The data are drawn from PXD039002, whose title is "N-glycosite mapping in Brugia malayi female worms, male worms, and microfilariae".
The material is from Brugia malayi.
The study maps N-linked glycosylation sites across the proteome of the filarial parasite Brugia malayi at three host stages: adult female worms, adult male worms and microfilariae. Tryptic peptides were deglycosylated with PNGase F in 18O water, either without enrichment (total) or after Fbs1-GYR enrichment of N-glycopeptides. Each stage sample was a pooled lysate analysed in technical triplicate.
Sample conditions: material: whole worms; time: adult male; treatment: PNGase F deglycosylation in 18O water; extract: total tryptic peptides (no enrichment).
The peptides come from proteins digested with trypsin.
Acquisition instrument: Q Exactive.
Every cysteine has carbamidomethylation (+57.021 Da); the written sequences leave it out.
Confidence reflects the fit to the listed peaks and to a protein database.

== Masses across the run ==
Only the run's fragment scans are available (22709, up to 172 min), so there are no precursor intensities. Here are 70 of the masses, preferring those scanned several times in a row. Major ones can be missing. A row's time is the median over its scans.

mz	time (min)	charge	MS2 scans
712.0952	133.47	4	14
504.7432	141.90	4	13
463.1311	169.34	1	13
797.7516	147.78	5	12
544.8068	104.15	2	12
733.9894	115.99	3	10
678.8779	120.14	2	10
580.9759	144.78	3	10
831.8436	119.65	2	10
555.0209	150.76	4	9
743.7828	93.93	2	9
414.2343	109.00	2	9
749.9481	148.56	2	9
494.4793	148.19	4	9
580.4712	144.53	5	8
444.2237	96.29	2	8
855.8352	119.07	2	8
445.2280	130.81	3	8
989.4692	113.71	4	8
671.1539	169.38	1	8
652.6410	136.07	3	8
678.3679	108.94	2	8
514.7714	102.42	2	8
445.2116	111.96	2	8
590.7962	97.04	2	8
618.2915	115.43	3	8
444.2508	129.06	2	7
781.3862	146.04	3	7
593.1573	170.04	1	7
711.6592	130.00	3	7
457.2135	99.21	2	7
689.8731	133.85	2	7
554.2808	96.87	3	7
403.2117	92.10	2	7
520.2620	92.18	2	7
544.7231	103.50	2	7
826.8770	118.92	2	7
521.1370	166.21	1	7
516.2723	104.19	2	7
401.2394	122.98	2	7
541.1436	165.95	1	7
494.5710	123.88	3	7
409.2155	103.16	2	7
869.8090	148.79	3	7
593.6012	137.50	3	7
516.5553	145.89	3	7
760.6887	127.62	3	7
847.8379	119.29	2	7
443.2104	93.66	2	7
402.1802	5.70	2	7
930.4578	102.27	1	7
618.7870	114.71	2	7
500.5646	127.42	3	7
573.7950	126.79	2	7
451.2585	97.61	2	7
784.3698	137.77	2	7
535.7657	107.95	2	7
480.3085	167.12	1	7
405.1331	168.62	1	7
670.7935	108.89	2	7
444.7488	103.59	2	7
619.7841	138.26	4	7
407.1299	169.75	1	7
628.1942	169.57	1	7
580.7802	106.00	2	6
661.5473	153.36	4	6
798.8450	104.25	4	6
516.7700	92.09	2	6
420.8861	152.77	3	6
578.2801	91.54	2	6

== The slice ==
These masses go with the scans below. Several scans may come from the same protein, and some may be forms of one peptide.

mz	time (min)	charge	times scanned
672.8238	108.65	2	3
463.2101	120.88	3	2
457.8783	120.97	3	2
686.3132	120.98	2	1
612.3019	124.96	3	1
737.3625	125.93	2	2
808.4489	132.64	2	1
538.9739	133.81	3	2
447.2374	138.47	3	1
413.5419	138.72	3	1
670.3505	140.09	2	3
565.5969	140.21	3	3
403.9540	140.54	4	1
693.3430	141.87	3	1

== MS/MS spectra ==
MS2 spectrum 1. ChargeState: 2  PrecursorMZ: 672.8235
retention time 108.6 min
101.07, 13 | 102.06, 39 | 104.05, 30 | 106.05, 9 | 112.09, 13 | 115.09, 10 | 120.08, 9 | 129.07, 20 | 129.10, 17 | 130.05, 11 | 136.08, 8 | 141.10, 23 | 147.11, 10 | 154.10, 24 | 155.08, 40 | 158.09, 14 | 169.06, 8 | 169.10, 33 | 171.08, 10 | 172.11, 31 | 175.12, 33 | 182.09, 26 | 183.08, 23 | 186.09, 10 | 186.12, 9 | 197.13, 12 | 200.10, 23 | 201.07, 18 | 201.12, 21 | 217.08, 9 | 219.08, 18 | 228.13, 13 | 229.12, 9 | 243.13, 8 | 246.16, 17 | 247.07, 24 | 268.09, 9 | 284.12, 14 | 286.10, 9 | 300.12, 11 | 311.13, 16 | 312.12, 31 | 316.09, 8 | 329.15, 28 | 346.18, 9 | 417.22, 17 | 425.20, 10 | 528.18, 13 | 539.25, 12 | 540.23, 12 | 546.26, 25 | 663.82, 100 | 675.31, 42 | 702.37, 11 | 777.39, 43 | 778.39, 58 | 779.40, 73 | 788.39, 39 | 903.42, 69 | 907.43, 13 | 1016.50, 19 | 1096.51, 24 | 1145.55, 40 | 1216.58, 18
Proposed peptides:
  QAEIDLEEANGR (99%)
Fragment annotation: 101.07 a1, 102.06 Imm-E, 112.09 Imm-R-NH3, 158.09 y1-NH3, 172.11 a2, 175.12 y1, 182.09 b2-H2O, 183.08 b2-NH3, 186.09 internal-AN, 200.10 b2, 201.12 internal-ID-CO, 229.12 internal-ID, 243.13 internal-EI, 311.13 b3-H2O, 312.12 b3-NH3, 329.15 b3, 346.18 y3, 417.22 y4, 425.20 b4-NH3, 539.25 b5-H2O, 540.23 b5-NH3, 546.26 y5, 663.82 precursor-H2O++, 675.31 y6, 788.39 y7, 903.42 y8, 1016.50 y9, 1145.55 y10, 1216.58 y11

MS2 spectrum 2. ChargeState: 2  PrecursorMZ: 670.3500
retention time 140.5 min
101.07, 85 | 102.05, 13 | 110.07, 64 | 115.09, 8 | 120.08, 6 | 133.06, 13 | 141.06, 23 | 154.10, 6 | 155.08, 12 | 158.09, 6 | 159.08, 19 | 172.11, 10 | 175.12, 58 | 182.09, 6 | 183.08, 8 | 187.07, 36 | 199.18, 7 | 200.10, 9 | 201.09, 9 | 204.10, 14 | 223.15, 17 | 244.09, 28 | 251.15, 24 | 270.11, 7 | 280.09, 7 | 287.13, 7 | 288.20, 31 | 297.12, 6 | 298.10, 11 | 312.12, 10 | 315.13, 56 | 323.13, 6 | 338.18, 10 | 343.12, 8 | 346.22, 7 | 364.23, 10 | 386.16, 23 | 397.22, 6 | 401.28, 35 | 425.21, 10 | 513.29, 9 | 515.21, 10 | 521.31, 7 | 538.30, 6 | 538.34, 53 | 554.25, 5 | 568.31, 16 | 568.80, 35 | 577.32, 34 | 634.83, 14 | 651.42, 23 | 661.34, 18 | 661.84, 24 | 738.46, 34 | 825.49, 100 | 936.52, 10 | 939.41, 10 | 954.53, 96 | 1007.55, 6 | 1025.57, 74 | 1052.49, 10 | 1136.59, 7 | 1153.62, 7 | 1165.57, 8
Proposed peptides:
  ADQAESSLHLIR (99%)
Fragment annotation: 101.07 Imm-Q, 102.05 Imm-E, 110.07 Imm-H, 158.09 y1-NH3, 159.08 a2, 172.11 internal-QA-CO, 175.12 y1, 183.08 internal-AE-H2O, 187.07 b2, 200.10 internal-QA, 201.09 internal-AE, 223.15 internal-LH-CO, 244.09 internal-DQ, 251.15 internal-LH, 287.13 a3, 288.20 y2, 297.12 b3-H2O, 298.10 b3-NH3, 315.13 b3, 338.18 internal-SLH, 364.23 internal-LHL, 386.16 b4, 401.28 y3, 425.21 internal-SSLH, 513.29 y9++, 515.21 b5, 521.31 y4-NH3, 538.34 y4, 568.31 y10-H2O++, 568.80 y10-NH3++, 577.32 y10++, 634.83 y11++, 651.42 y5, 661.34 precursor-H2O++, 661.84 precursor-NH3++, 738.46 y6, 825.49 y7, 936.52 y8-H2O, 939.41 b9, 954.53 y8, 1007.55 y9-H2O, 1025.57 y9, 1052.49 b10, 1136.59 y10-NH3, 1153.62 y10, 1165.57 b11

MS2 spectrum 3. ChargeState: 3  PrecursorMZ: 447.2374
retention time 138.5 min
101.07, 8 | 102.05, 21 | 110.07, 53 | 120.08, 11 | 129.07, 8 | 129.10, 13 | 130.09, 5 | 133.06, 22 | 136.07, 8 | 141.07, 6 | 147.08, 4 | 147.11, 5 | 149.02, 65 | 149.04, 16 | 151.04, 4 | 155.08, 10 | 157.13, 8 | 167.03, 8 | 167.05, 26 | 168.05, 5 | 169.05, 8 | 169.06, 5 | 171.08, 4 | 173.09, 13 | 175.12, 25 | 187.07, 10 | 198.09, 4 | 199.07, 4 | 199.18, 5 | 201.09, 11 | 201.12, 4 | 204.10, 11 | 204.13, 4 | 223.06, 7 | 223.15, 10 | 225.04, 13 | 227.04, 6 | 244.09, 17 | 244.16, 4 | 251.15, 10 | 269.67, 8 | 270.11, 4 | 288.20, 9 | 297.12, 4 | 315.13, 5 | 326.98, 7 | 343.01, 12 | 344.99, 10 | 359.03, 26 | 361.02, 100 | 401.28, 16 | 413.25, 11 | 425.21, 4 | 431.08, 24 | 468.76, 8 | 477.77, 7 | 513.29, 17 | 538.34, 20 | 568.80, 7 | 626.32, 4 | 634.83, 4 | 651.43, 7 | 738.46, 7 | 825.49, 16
The same neutral mass as scan 2, at another charge, but 2 min earlier. The peaks in common include that scan's y2, y3, y4, y5, y6, y7, y9++ and y11++.
Proposed peptides:
  ADQAESSLHLIR (99%)
Fragment annotation: 101.07 Imm-Q, 102.05 Imm-E, 110.07 Imm-H, 169.06 b2-H2O, 175.12 y1, 187.07 b2, 269.67 y4++, 288.20 y2, 297.12 b3-H2O, 315.13 b3, 401.28 y3, 413.25 y7++, 425.21 internal-SSLH, 468.76 y8-H2O++, 477.77 y8++, 513.29 y9++, 538.34 y4, 568.80 y10-NH3++, 626.32 y11-NH3++, 634.83 y11++, 651.43 y5, 738.46 y6, 825.49 y7

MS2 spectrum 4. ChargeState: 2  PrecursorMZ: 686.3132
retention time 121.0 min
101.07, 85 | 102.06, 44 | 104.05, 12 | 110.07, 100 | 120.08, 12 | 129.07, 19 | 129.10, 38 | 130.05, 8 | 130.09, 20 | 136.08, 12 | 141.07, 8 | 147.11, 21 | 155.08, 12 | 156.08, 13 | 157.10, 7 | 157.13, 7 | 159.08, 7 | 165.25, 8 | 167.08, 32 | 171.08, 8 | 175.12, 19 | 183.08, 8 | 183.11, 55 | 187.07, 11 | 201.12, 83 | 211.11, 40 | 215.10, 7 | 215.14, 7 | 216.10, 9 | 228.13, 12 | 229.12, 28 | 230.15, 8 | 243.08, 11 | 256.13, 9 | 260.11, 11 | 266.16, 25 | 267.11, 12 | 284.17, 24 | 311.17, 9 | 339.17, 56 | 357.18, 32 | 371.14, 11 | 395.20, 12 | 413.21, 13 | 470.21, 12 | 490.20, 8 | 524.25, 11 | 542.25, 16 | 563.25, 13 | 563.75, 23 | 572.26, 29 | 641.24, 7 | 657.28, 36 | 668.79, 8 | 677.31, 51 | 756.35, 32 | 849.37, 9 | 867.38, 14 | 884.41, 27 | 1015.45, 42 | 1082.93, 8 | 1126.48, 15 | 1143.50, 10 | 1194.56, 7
Proposed peptides:
  EVQMQVDEEHK (99%)
Fragment annotation: 101.07 Imm-Q, 102.06 a1, 104.05 Imm-M, 110.07 Imm-H, 129.10 y1-H2O, 130.09 y1-NH3, 147.11 y1, 201.12 a2, 211.11 b2-H2O, 215.10 internal-VD, 228.13 internal-VQ, 229.12 b2, 260.11 internal-QM, 266.16 y2-H2O, 267.11 internal-EH, 284.17 y2, 339.17 b3-H2O, 357.18 b3, 395.20 y3-H2O, 413.21 y3, 470.21 b4-H2O, 524.25 y4-H2O, 542.25 y4, 563.25 y9-H2O++, 563.75 y9-NH3++, 572.26 y9++, 657.28 y5, 677.31 precursor-H2O++, 756.35 y6, 867.38 y7-NH3, 884.41 y7, 1015.45 y8, 1126.48 y9-NH3, 1143.50 y9

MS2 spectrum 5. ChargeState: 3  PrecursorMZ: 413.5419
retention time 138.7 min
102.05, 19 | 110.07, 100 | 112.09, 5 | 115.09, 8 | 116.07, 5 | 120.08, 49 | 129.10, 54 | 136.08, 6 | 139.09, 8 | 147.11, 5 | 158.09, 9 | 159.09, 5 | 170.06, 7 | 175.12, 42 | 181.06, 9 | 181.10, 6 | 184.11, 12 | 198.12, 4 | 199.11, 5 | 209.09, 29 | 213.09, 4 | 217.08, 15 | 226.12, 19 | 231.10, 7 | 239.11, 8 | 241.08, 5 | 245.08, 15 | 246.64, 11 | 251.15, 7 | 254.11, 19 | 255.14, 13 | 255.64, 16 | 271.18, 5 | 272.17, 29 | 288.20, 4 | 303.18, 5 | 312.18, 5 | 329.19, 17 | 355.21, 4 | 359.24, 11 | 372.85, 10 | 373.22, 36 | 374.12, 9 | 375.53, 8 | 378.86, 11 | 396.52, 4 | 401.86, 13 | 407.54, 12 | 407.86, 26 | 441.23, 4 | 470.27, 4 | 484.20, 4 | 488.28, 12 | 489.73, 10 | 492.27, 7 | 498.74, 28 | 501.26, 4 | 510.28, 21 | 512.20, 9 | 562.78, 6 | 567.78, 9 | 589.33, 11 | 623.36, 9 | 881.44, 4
Proposed peptides:
  NKDEELHTPR (99%)
Fragment annotation: 102.05 Imm-E, 110.07 Imm-H, 112.09 Imm-R-NH3, 158.09 y1-NH3, 175.12 y1, 181.10 internal-TP-H2O, 199.11 internal-TP, 217.08 internal-DE-CO, 226.12 b2-NH3, 239.11 internal-HT, 245.08 internal-DE, 246.64 y4-H2O++, 251.15 internal-LH, 255.14 y2-NH3, 255.64 y4++, 272.17 y2, 303.18 y5-H2O++, 312.18 y5++, 355.21 y3-H2O, 373.22 y3, 374.12 internal-DEE, 375.53 y9+++, 407.54 precursor-H2O+++, 407.86 precursor-NH3+++, 441.23 y7++, 489.73 y8-H2O++, 492.27 y4-H2O, 498.74 y8++, 510.28 y4, 562.78 y9++, 623.36 y5, 881.44 y7

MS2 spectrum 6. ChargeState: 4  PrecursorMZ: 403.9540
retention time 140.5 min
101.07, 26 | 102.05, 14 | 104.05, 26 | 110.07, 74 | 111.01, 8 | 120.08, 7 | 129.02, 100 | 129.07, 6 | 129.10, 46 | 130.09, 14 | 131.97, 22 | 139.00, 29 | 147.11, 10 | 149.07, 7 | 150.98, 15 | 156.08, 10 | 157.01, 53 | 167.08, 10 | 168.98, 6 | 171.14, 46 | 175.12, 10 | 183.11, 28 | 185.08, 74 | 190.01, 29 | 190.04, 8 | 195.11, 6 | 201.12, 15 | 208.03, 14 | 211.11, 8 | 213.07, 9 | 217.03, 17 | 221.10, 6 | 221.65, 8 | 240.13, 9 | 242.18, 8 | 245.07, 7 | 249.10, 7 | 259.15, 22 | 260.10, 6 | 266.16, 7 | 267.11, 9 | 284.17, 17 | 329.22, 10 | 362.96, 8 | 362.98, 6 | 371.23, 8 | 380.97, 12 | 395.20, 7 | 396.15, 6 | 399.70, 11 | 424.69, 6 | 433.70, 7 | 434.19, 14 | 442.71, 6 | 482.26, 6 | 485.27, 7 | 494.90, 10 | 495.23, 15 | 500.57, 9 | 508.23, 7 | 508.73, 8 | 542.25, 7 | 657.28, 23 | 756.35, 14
Relative to scan 4, this peptide measures about 241.18 Da heavier. The peaks in common include scan 4's y1, y2, y4, y5 and y6.
Proposed peptides:
  IKEVQMQVDEEHK (99%)
Fragment annotation: 101.07 Imm-Q, 102.05 Imm-E, 104.05 Imm-M, 110.07 Imm-H, 129.10 y1-H2O, 130.09 y1-NH3, 147.11 y1, 242.18 b2, 266.16 y2-H2O, 284.17 y2, 371.23 b3, 395.20 y3-H2O, 396.15 internal-EEH, 399.70 precursor-NH3++++, 433.70 y7-H2O++, 434.19 y7-NH3++, 442.71 y7++, 485.27 internal-KEVQ, 500.57 y12+++, 508.23 y8++, 508.73 y8++ iso1, 542.25 y4, 657.28 y5, 756.35 y6

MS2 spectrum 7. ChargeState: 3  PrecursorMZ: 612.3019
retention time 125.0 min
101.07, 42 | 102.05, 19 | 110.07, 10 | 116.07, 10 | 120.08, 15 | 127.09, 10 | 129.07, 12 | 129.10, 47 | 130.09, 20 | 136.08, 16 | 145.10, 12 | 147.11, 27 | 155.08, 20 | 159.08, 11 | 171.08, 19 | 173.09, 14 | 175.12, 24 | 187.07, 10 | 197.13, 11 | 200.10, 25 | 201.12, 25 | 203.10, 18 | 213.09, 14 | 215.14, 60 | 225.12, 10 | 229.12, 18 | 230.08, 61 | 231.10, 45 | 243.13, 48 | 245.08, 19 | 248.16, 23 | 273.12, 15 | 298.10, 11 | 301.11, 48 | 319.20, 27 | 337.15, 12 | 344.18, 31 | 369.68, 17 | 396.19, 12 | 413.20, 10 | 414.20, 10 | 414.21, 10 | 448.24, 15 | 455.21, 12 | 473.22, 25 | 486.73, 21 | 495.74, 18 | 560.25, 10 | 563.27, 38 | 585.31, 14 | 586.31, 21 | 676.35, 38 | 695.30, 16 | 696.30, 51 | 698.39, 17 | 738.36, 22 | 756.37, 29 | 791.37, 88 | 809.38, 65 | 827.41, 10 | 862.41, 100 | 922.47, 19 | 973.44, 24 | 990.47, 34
Proposed peptides:
  LETELSTAQADLDEATK (99%)
Fragment annotation: 101.07 Imm-Q, 102.05 Imm-E, 116.07 y2-NH3++, 129.10 y1-H2O, 130.09 y1-NH3, 145.10 internal-TA-CO, 147.11 y1, 155.08 internal-TA-H2O, 159.08 internal-AD-CO, 173.09 internal-TA, 187.07 internal-AD, 200.10 internal-AQ, 201.12 internal-LS, 203.10 internal-ET-CO, 213.09 internal-ET-H2O, 215.14 a2, 225.12 b2-H2O, 229.12 internal-DL, 231.10 internal-ET, 243.13 b2, 245.08 internal-DE, 248.16 y2, 319.20 y3, 344.18 b3, 396.19 y7++, 448.24 y4, 455.21 b4-H2O, 473.22 b4, 486.73 y9-H2O++, 495.74 y9++, 563.27 y5, 586.31 b5, 676.35 y6, 756.37 b7-H2O, 791.37 y7, 827.41 b8-H2O, 862.41 y8, 973.44 y9-NH3, 990.47 y9

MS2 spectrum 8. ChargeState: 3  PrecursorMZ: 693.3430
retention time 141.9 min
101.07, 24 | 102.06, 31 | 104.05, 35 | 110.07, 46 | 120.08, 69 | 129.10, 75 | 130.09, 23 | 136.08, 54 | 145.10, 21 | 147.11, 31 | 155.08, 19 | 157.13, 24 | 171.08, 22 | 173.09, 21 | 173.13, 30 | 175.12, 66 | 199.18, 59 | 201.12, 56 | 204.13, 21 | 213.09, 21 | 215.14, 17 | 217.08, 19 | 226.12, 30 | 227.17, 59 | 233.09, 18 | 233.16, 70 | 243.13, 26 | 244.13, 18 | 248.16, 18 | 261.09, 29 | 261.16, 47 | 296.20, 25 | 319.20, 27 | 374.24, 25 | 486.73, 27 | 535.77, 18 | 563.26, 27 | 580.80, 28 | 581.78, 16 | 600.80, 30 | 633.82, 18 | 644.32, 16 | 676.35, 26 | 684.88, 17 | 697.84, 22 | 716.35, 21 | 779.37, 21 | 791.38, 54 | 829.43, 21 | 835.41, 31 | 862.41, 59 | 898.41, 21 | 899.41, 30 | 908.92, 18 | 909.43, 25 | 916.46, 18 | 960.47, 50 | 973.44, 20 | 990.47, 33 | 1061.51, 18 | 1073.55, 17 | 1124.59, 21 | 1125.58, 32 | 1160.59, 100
Against scan 7, this peptide measures about 243.12 Da heavier. Shared peaks include scan 7's y1, y2, y3, y5, y6, y7, y8 and y9. Shifted by that mass: scan 7's b4 to 716.35 (b6 here), b5 to 829.43 (b7 here).
Proposed peptides:
  N[Deamidated]KLETELSTAQADLDEATK (95%)
Fragment annotation: 101.07 Imm-Q, 102.06 Imm-E, 129.10 y1-H2O, 130.09 y1-NH3, 147.11 y1, 226.12 b2-H2O, 244.13 b2, 248.16 y2, 319.20 y3, 486.73 y9-H2O++, 535.77 b10-H2O++, 563.26 y5, 581.78 y11++, 644.32 b12++, 676.35 y6, 716.35 b6, 791.38 y7, 829.43 b7, 862.41 y8, 909.43 y17-NH3++, 916.46 b8, 973.44 y9-NH3, 990.47 y9, 1061.51 y10

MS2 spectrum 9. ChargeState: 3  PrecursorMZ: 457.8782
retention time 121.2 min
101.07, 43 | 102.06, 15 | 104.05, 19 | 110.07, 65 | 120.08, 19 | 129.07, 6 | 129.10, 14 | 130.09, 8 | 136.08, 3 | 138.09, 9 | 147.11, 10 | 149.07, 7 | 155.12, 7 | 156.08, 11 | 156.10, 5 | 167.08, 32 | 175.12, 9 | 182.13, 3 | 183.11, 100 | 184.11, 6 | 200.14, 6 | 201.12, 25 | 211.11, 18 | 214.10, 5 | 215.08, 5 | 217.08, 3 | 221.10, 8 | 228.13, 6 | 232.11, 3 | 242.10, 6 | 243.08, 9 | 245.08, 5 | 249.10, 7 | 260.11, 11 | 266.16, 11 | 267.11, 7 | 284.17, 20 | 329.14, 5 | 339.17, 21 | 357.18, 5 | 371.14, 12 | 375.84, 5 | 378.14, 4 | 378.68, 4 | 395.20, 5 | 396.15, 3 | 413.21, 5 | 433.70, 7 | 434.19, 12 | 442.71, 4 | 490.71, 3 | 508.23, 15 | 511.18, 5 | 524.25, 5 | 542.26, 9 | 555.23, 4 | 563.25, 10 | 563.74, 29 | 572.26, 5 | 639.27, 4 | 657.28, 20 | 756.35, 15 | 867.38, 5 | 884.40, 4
The same neutral mass as scan 4, at another charge and at about the same time. Recurring here: scan 4's y1, y2, y3, y4, y5, y6, y7 and y9++.
Proposed peptides:
  EVQMQVDEEHK (99%)
Fragment annotation: 101.07 Imm-Q, 102.06 a1, 104.05 Imm-M, 110.07 Imm-H, 129.10 y1-H2O, 130.09 y1-NH3, 147.11 y1, 200.14 internal-VQ-CO, 201.12 a2, 211.11 b2-H2O, 217.08 internal-DE-CO, 228.13 internal-VQ, 232.11 internal-QM-CO, 245.08 internal-DE, 249.10 internal-EH-H2O, 260.11 internal-QM, 266.16 y2-H2O, 267.11 internal-EH, 284.17 y2, 329.14 y5++, 339.17 b3-H2O, 357.18 b3, 378.14 internal-EEH-H2O, 378.68 y6++, 395.20 y3-H2O, 396.15 internal-EEH, 413.21 y3, 433.70 y7-H2O++, 434.19 y7-NH3++, 442.71 y7++, 508.23 y8++, 511.18 internal-DEEH, 524.25 y4-H2O, 542.26 y4, 563.25 y9-H2O++, 563.74 y9-NH3++, 572.26 y9++, 639.27 y5-H2O, 657.28 y5, 756.35 y6, 867.38 y7-NH3, 884.40 y7

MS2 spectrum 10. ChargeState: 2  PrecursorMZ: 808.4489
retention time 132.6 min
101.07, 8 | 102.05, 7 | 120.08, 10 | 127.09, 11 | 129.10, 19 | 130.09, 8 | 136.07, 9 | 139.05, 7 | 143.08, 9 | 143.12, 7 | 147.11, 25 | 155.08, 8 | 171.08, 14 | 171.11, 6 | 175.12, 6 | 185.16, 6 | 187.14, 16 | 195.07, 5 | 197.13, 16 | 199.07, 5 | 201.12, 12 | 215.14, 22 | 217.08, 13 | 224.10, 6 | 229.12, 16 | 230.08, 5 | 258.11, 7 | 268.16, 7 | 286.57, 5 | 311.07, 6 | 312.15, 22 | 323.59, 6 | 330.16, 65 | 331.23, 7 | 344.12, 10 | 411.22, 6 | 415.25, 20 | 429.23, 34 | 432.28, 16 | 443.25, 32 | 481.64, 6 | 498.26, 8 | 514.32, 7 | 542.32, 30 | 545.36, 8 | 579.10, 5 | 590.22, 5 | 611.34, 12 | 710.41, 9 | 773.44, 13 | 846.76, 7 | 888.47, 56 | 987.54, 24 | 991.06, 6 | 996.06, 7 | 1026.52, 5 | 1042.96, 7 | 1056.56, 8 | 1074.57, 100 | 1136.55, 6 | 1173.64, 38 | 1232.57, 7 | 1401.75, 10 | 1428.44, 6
Proposed peptides:
  ITDLVSVN[Deamidated]NNLTAIK (90%)
Fragment annotation: 129.10 y1-H2O, 130.09 y1-NH3, 147.11 y1, 187.14 a2, 197.13 b2-H2O, 199.07 internal-TD-H2O, 201.12 internal-DL-CO, 215.14 b2, 217.08 internal-TD, 229.12 internal-DL, 230.08 internal-N[Deamidated]N, 312.15 b3-H2O, 330.16 b3, 331.23 y3, 344.12 internal-N[Deamidated]NN, 415.25 y4-NH3, 429.23 internal-TDLV, 432.28 y4, 443.25 b4, 514.32 a5, 542.32 b5, 545.36 y5, 611.34 b6-H2O, 710.41 b7-H2O, 773.44 y7, 888.47 y8, 987.54 y9, 1056.56 y10-H2O, 1074.57 y10, 1173.64 y11, 1401.75 y13

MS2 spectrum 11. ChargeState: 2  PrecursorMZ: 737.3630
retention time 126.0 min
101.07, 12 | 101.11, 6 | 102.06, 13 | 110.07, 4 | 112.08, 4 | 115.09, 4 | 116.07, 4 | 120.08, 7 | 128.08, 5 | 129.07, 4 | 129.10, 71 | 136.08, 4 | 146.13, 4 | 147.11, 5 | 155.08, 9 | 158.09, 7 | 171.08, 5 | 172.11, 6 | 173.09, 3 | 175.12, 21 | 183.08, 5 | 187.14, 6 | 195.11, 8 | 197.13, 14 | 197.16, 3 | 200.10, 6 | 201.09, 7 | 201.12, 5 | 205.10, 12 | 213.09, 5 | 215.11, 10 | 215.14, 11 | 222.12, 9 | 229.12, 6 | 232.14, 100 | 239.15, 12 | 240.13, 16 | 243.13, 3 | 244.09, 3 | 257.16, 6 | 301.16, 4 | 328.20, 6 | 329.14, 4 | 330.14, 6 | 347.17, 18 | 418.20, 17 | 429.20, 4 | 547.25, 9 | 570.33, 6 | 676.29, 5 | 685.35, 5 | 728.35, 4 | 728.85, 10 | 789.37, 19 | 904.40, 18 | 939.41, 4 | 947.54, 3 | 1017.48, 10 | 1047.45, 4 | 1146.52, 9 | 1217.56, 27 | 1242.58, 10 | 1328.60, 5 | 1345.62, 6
Proposed peptides:
  KQAEIDLEEAN[Deamidated]GR (99%)
Fragment annotation: 101.07 Imm-Q, 101.11 a1, 102.06 Imm-E, 158.09 y1-NH3, 172.11 internal-QA-CO, 173.09 internal-AE-CO, 175.12 y1, 183.08 internal-AE-H2O, 200.10 internal-QA, 201.09 internal-AE, 201.12 internal-ID-CO, 215.11 y2-NH3, 215.14 internal-EI-CO, 229.12 internal-ID, 232.14 y2, 239.15 b2-H2O, 240.13 b2-NH3, 243.13 internal-EI, 244.09 internal-AN[Deamidated]G, 257.16 b2, 328.20 b3, 329.14 internal-QAE, 330.14 y3-NH3, 347.17 y3, 418.20 y4, 429.20 internal-AEID, 547.25 y5, 570.33 b5, 676.29 y6, 685.35 b6, 728.35 precursor-H2O++, 728.85 precursor-NH3++, 789.37 y7, 904.40 y8, 1017.48 y9, 1146.52 y10, 1217.56 y11, 1242.58 b11, 1328.60 y12-NH3, 1345.62 y12

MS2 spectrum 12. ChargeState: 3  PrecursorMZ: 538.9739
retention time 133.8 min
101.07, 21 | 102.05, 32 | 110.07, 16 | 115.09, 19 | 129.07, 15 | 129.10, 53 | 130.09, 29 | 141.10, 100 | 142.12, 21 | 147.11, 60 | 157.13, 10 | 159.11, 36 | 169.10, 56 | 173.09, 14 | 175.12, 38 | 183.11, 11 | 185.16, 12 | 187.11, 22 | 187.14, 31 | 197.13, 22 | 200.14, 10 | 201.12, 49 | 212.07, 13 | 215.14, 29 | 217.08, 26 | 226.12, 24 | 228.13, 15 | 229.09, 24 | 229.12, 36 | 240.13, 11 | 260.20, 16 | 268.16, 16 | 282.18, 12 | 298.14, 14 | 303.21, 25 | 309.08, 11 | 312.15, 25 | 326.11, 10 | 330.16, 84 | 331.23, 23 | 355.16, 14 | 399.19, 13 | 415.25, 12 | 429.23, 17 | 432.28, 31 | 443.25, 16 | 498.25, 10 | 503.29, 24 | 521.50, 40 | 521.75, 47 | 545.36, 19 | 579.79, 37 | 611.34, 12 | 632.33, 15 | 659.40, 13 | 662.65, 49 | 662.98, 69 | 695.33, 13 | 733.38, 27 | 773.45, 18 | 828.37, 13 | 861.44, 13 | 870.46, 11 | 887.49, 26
Relative to scan 10, the neutral mass is about 0.98 Da lighter. Recurring here: that scan's b2, b3, b4, y1, y3, y4, y5 and y7. Moved by the same mass: scan 10's y8 to 887.49.
Proposed peptides:
  ITDLVSVNNNLTAIK (99%)
Fragment annotation: 129.10 y1-H2O, 130.09 y1-NH3, 147.11 y1, 187.14 a2, 197.13 b2-H2O, 215.14 b2, 260.20 y2, 312.15 b3-H2O, 330.16 b3, 331.23 y3, 415.25 y4-NH3, 429.23 internal-TDLV, 432.28 y4, 443.25 b4, 545.36 y5, 611.34 b6-H2O, 659.40 y6, 773.45 y7, 870.46 y8-NH3, 887.49 y8

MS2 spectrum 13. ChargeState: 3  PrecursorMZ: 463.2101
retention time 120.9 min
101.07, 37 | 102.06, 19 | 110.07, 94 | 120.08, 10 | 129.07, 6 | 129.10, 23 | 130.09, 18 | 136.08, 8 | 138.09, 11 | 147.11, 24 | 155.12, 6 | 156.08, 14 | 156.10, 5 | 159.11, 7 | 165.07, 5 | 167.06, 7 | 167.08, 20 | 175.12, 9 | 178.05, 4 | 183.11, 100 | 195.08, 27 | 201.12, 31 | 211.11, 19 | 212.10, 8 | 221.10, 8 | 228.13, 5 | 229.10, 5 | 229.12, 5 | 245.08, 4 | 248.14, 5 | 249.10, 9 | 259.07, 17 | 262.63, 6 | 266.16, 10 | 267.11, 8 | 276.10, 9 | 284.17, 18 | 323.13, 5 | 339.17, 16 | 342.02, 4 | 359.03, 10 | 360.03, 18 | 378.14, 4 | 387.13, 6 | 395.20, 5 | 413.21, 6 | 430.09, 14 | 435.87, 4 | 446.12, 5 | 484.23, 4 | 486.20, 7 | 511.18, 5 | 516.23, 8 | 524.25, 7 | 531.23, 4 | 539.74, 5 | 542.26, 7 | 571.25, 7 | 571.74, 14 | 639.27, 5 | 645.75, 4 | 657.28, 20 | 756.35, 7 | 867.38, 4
Relative to scan 9, this peptide measures about 16.00 Da heavier. The peaks in common include scan 9's y1, y2, y3, y4, y5 and y6. Moved by the same mass, divided by the ion's charge: scan 9's y8++ to 516.23.
Proposed peptides:
  EVQM[Oxidation]QVDEEHK (99%)
Fragment annotation: 101.07 Imm-Q, 102.06 a1, 110.07 Imm-H, 129.10 y1-H2O, 130.09 y1-NH3, 147.11 y1, 201.12 a2, 211.11 b2-H2O, 228.13 internal-VQ, 229.12 b2, 245.08 internal-DE, 249.10 internal-EH-H2O, 262.63 y4-H2O++, 266.16 y2-H2O, 267.11 internal-EH, 276.10 internal-QM[Oxidation], 284.17 y2, 339.17 b3-H2O, 395.20 y3-H2O, 413.21 y3, 484.23 y8-CH4SO++, 486.20 b4-H2O, 511.18 internal-DEEH, 516.23 y8++, 524.25 y4-H2O, 542.26 y4, 571.25 y9-H2O++, 571.74 y9-NH3++, 639.27 y5-H2O, 657.28 y5, 756.35 y6, 867.38 y7-NH3

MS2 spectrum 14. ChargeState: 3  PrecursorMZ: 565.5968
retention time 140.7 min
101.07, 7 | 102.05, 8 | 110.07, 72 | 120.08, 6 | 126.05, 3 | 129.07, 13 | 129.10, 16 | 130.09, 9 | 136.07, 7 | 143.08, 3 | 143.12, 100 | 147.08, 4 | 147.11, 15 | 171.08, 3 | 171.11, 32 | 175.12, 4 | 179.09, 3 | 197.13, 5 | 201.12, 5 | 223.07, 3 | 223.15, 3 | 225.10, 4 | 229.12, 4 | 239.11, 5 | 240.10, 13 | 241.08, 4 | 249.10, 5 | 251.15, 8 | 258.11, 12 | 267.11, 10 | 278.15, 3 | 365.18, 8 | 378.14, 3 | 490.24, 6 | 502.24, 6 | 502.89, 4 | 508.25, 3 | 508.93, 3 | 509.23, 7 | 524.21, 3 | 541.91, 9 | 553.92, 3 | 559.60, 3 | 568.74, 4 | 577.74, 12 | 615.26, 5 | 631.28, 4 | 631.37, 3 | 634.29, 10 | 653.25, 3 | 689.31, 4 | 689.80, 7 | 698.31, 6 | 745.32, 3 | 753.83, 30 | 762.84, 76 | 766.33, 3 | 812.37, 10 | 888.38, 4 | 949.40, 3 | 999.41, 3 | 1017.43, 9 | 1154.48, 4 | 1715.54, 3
Proposed peptides:
  AVEQLHEEQEHSMK (99%)
Fragment annotation: 101.07 Imm-Q, 102.05 Imm-E, 110.07 Imm-H, 129.10 y1-H2O, 130.09 y1-NH3, 143.12 a2, 147.11 y1, 171.11 b2, 201.12 internal-VE-CO, 223.15 internal-LH-CO, 225.10 internal-HS, 229.12 internal-VE, 239.11 internal-HE-CO, 240.10 internal-EQ-H2O, 249.10 internal-HE-H2O, 251.15 internal-LH, 258.11 internal-EQ, 267.11 internal-HE, 278.15 y2, 365.18 y3, 502.24 y4, 508.25 internal-EQLH, 524.21 internal-HEEQ, 541.91 y13+++, 559.60 precursor-H2O+++, 568.74 y9-H2O++, 577.74 y9++, 631.28 y5, 634.29 y10++, 689.31 y11-H2O++, 689.80 y11-NH3++, 698.31 y11++, 753.83 y12-H2O++, 762.84 y12++, 812.37 y13++, 888.38 y7, 999.41 y8-H2O, 1017.43 y8, 1154.48 y9

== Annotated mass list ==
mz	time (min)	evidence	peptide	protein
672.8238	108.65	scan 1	QAEIDLEEANGR	Paramyosin (Q01202)
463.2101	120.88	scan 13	EVQM[Oxidation]QVDEEHK	Paramyosin (Q01202)
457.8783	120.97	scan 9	EVQMQVDEEHK	Paramyosin (Q01202)
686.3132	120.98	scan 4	EVQMQVDEEHK	Paramyosin (Q01202)
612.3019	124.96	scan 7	LETELSTAQADLDEATK	Paramyosin (Q01202)
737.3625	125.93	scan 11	KQAEIDLEEAN[Deamidated]GR	Paramyosin (Q01202)
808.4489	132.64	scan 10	ITDLVSVN[Deamidated]NNLTAIK	Paramyosin (Q01202)
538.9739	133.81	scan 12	ITDLVSVNNNLTAIK	Paramyosin (Q01202)
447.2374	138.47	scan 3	ADQAESSLHLIR	Paramyosin (Q01202)
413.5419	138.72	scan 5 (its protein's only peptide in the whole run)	NKDEELHTPR	NADH dehydrogenase [ubiquinone] 1 alpha subcomplex subunit 7 (A0A0I9N5X1) (rests on one peptide)
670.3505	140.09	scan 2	ADQAESSLHLIR	Paramyosin (Q01202)
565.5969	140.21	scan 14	AVEQLHEEQEHSMK	Paramyosin (Q01202)
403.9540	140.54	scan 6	IKEVQMQVDEEHK	Paramyosin (Q01202)
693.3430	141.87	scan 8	N[Deamidated]KLETELSTAQADLDEATK	Paramyosin (Q01202)

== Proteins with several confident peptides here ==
- Scans 1, 2, 3, 4, 6, 7, 8, 9, 10, 11, 12, 13 and 14: 9 peptides of Paramyosin (Q01202). These scans cover residues 633-679, 698-711, 779-791 and 841-852 of its 880 residues.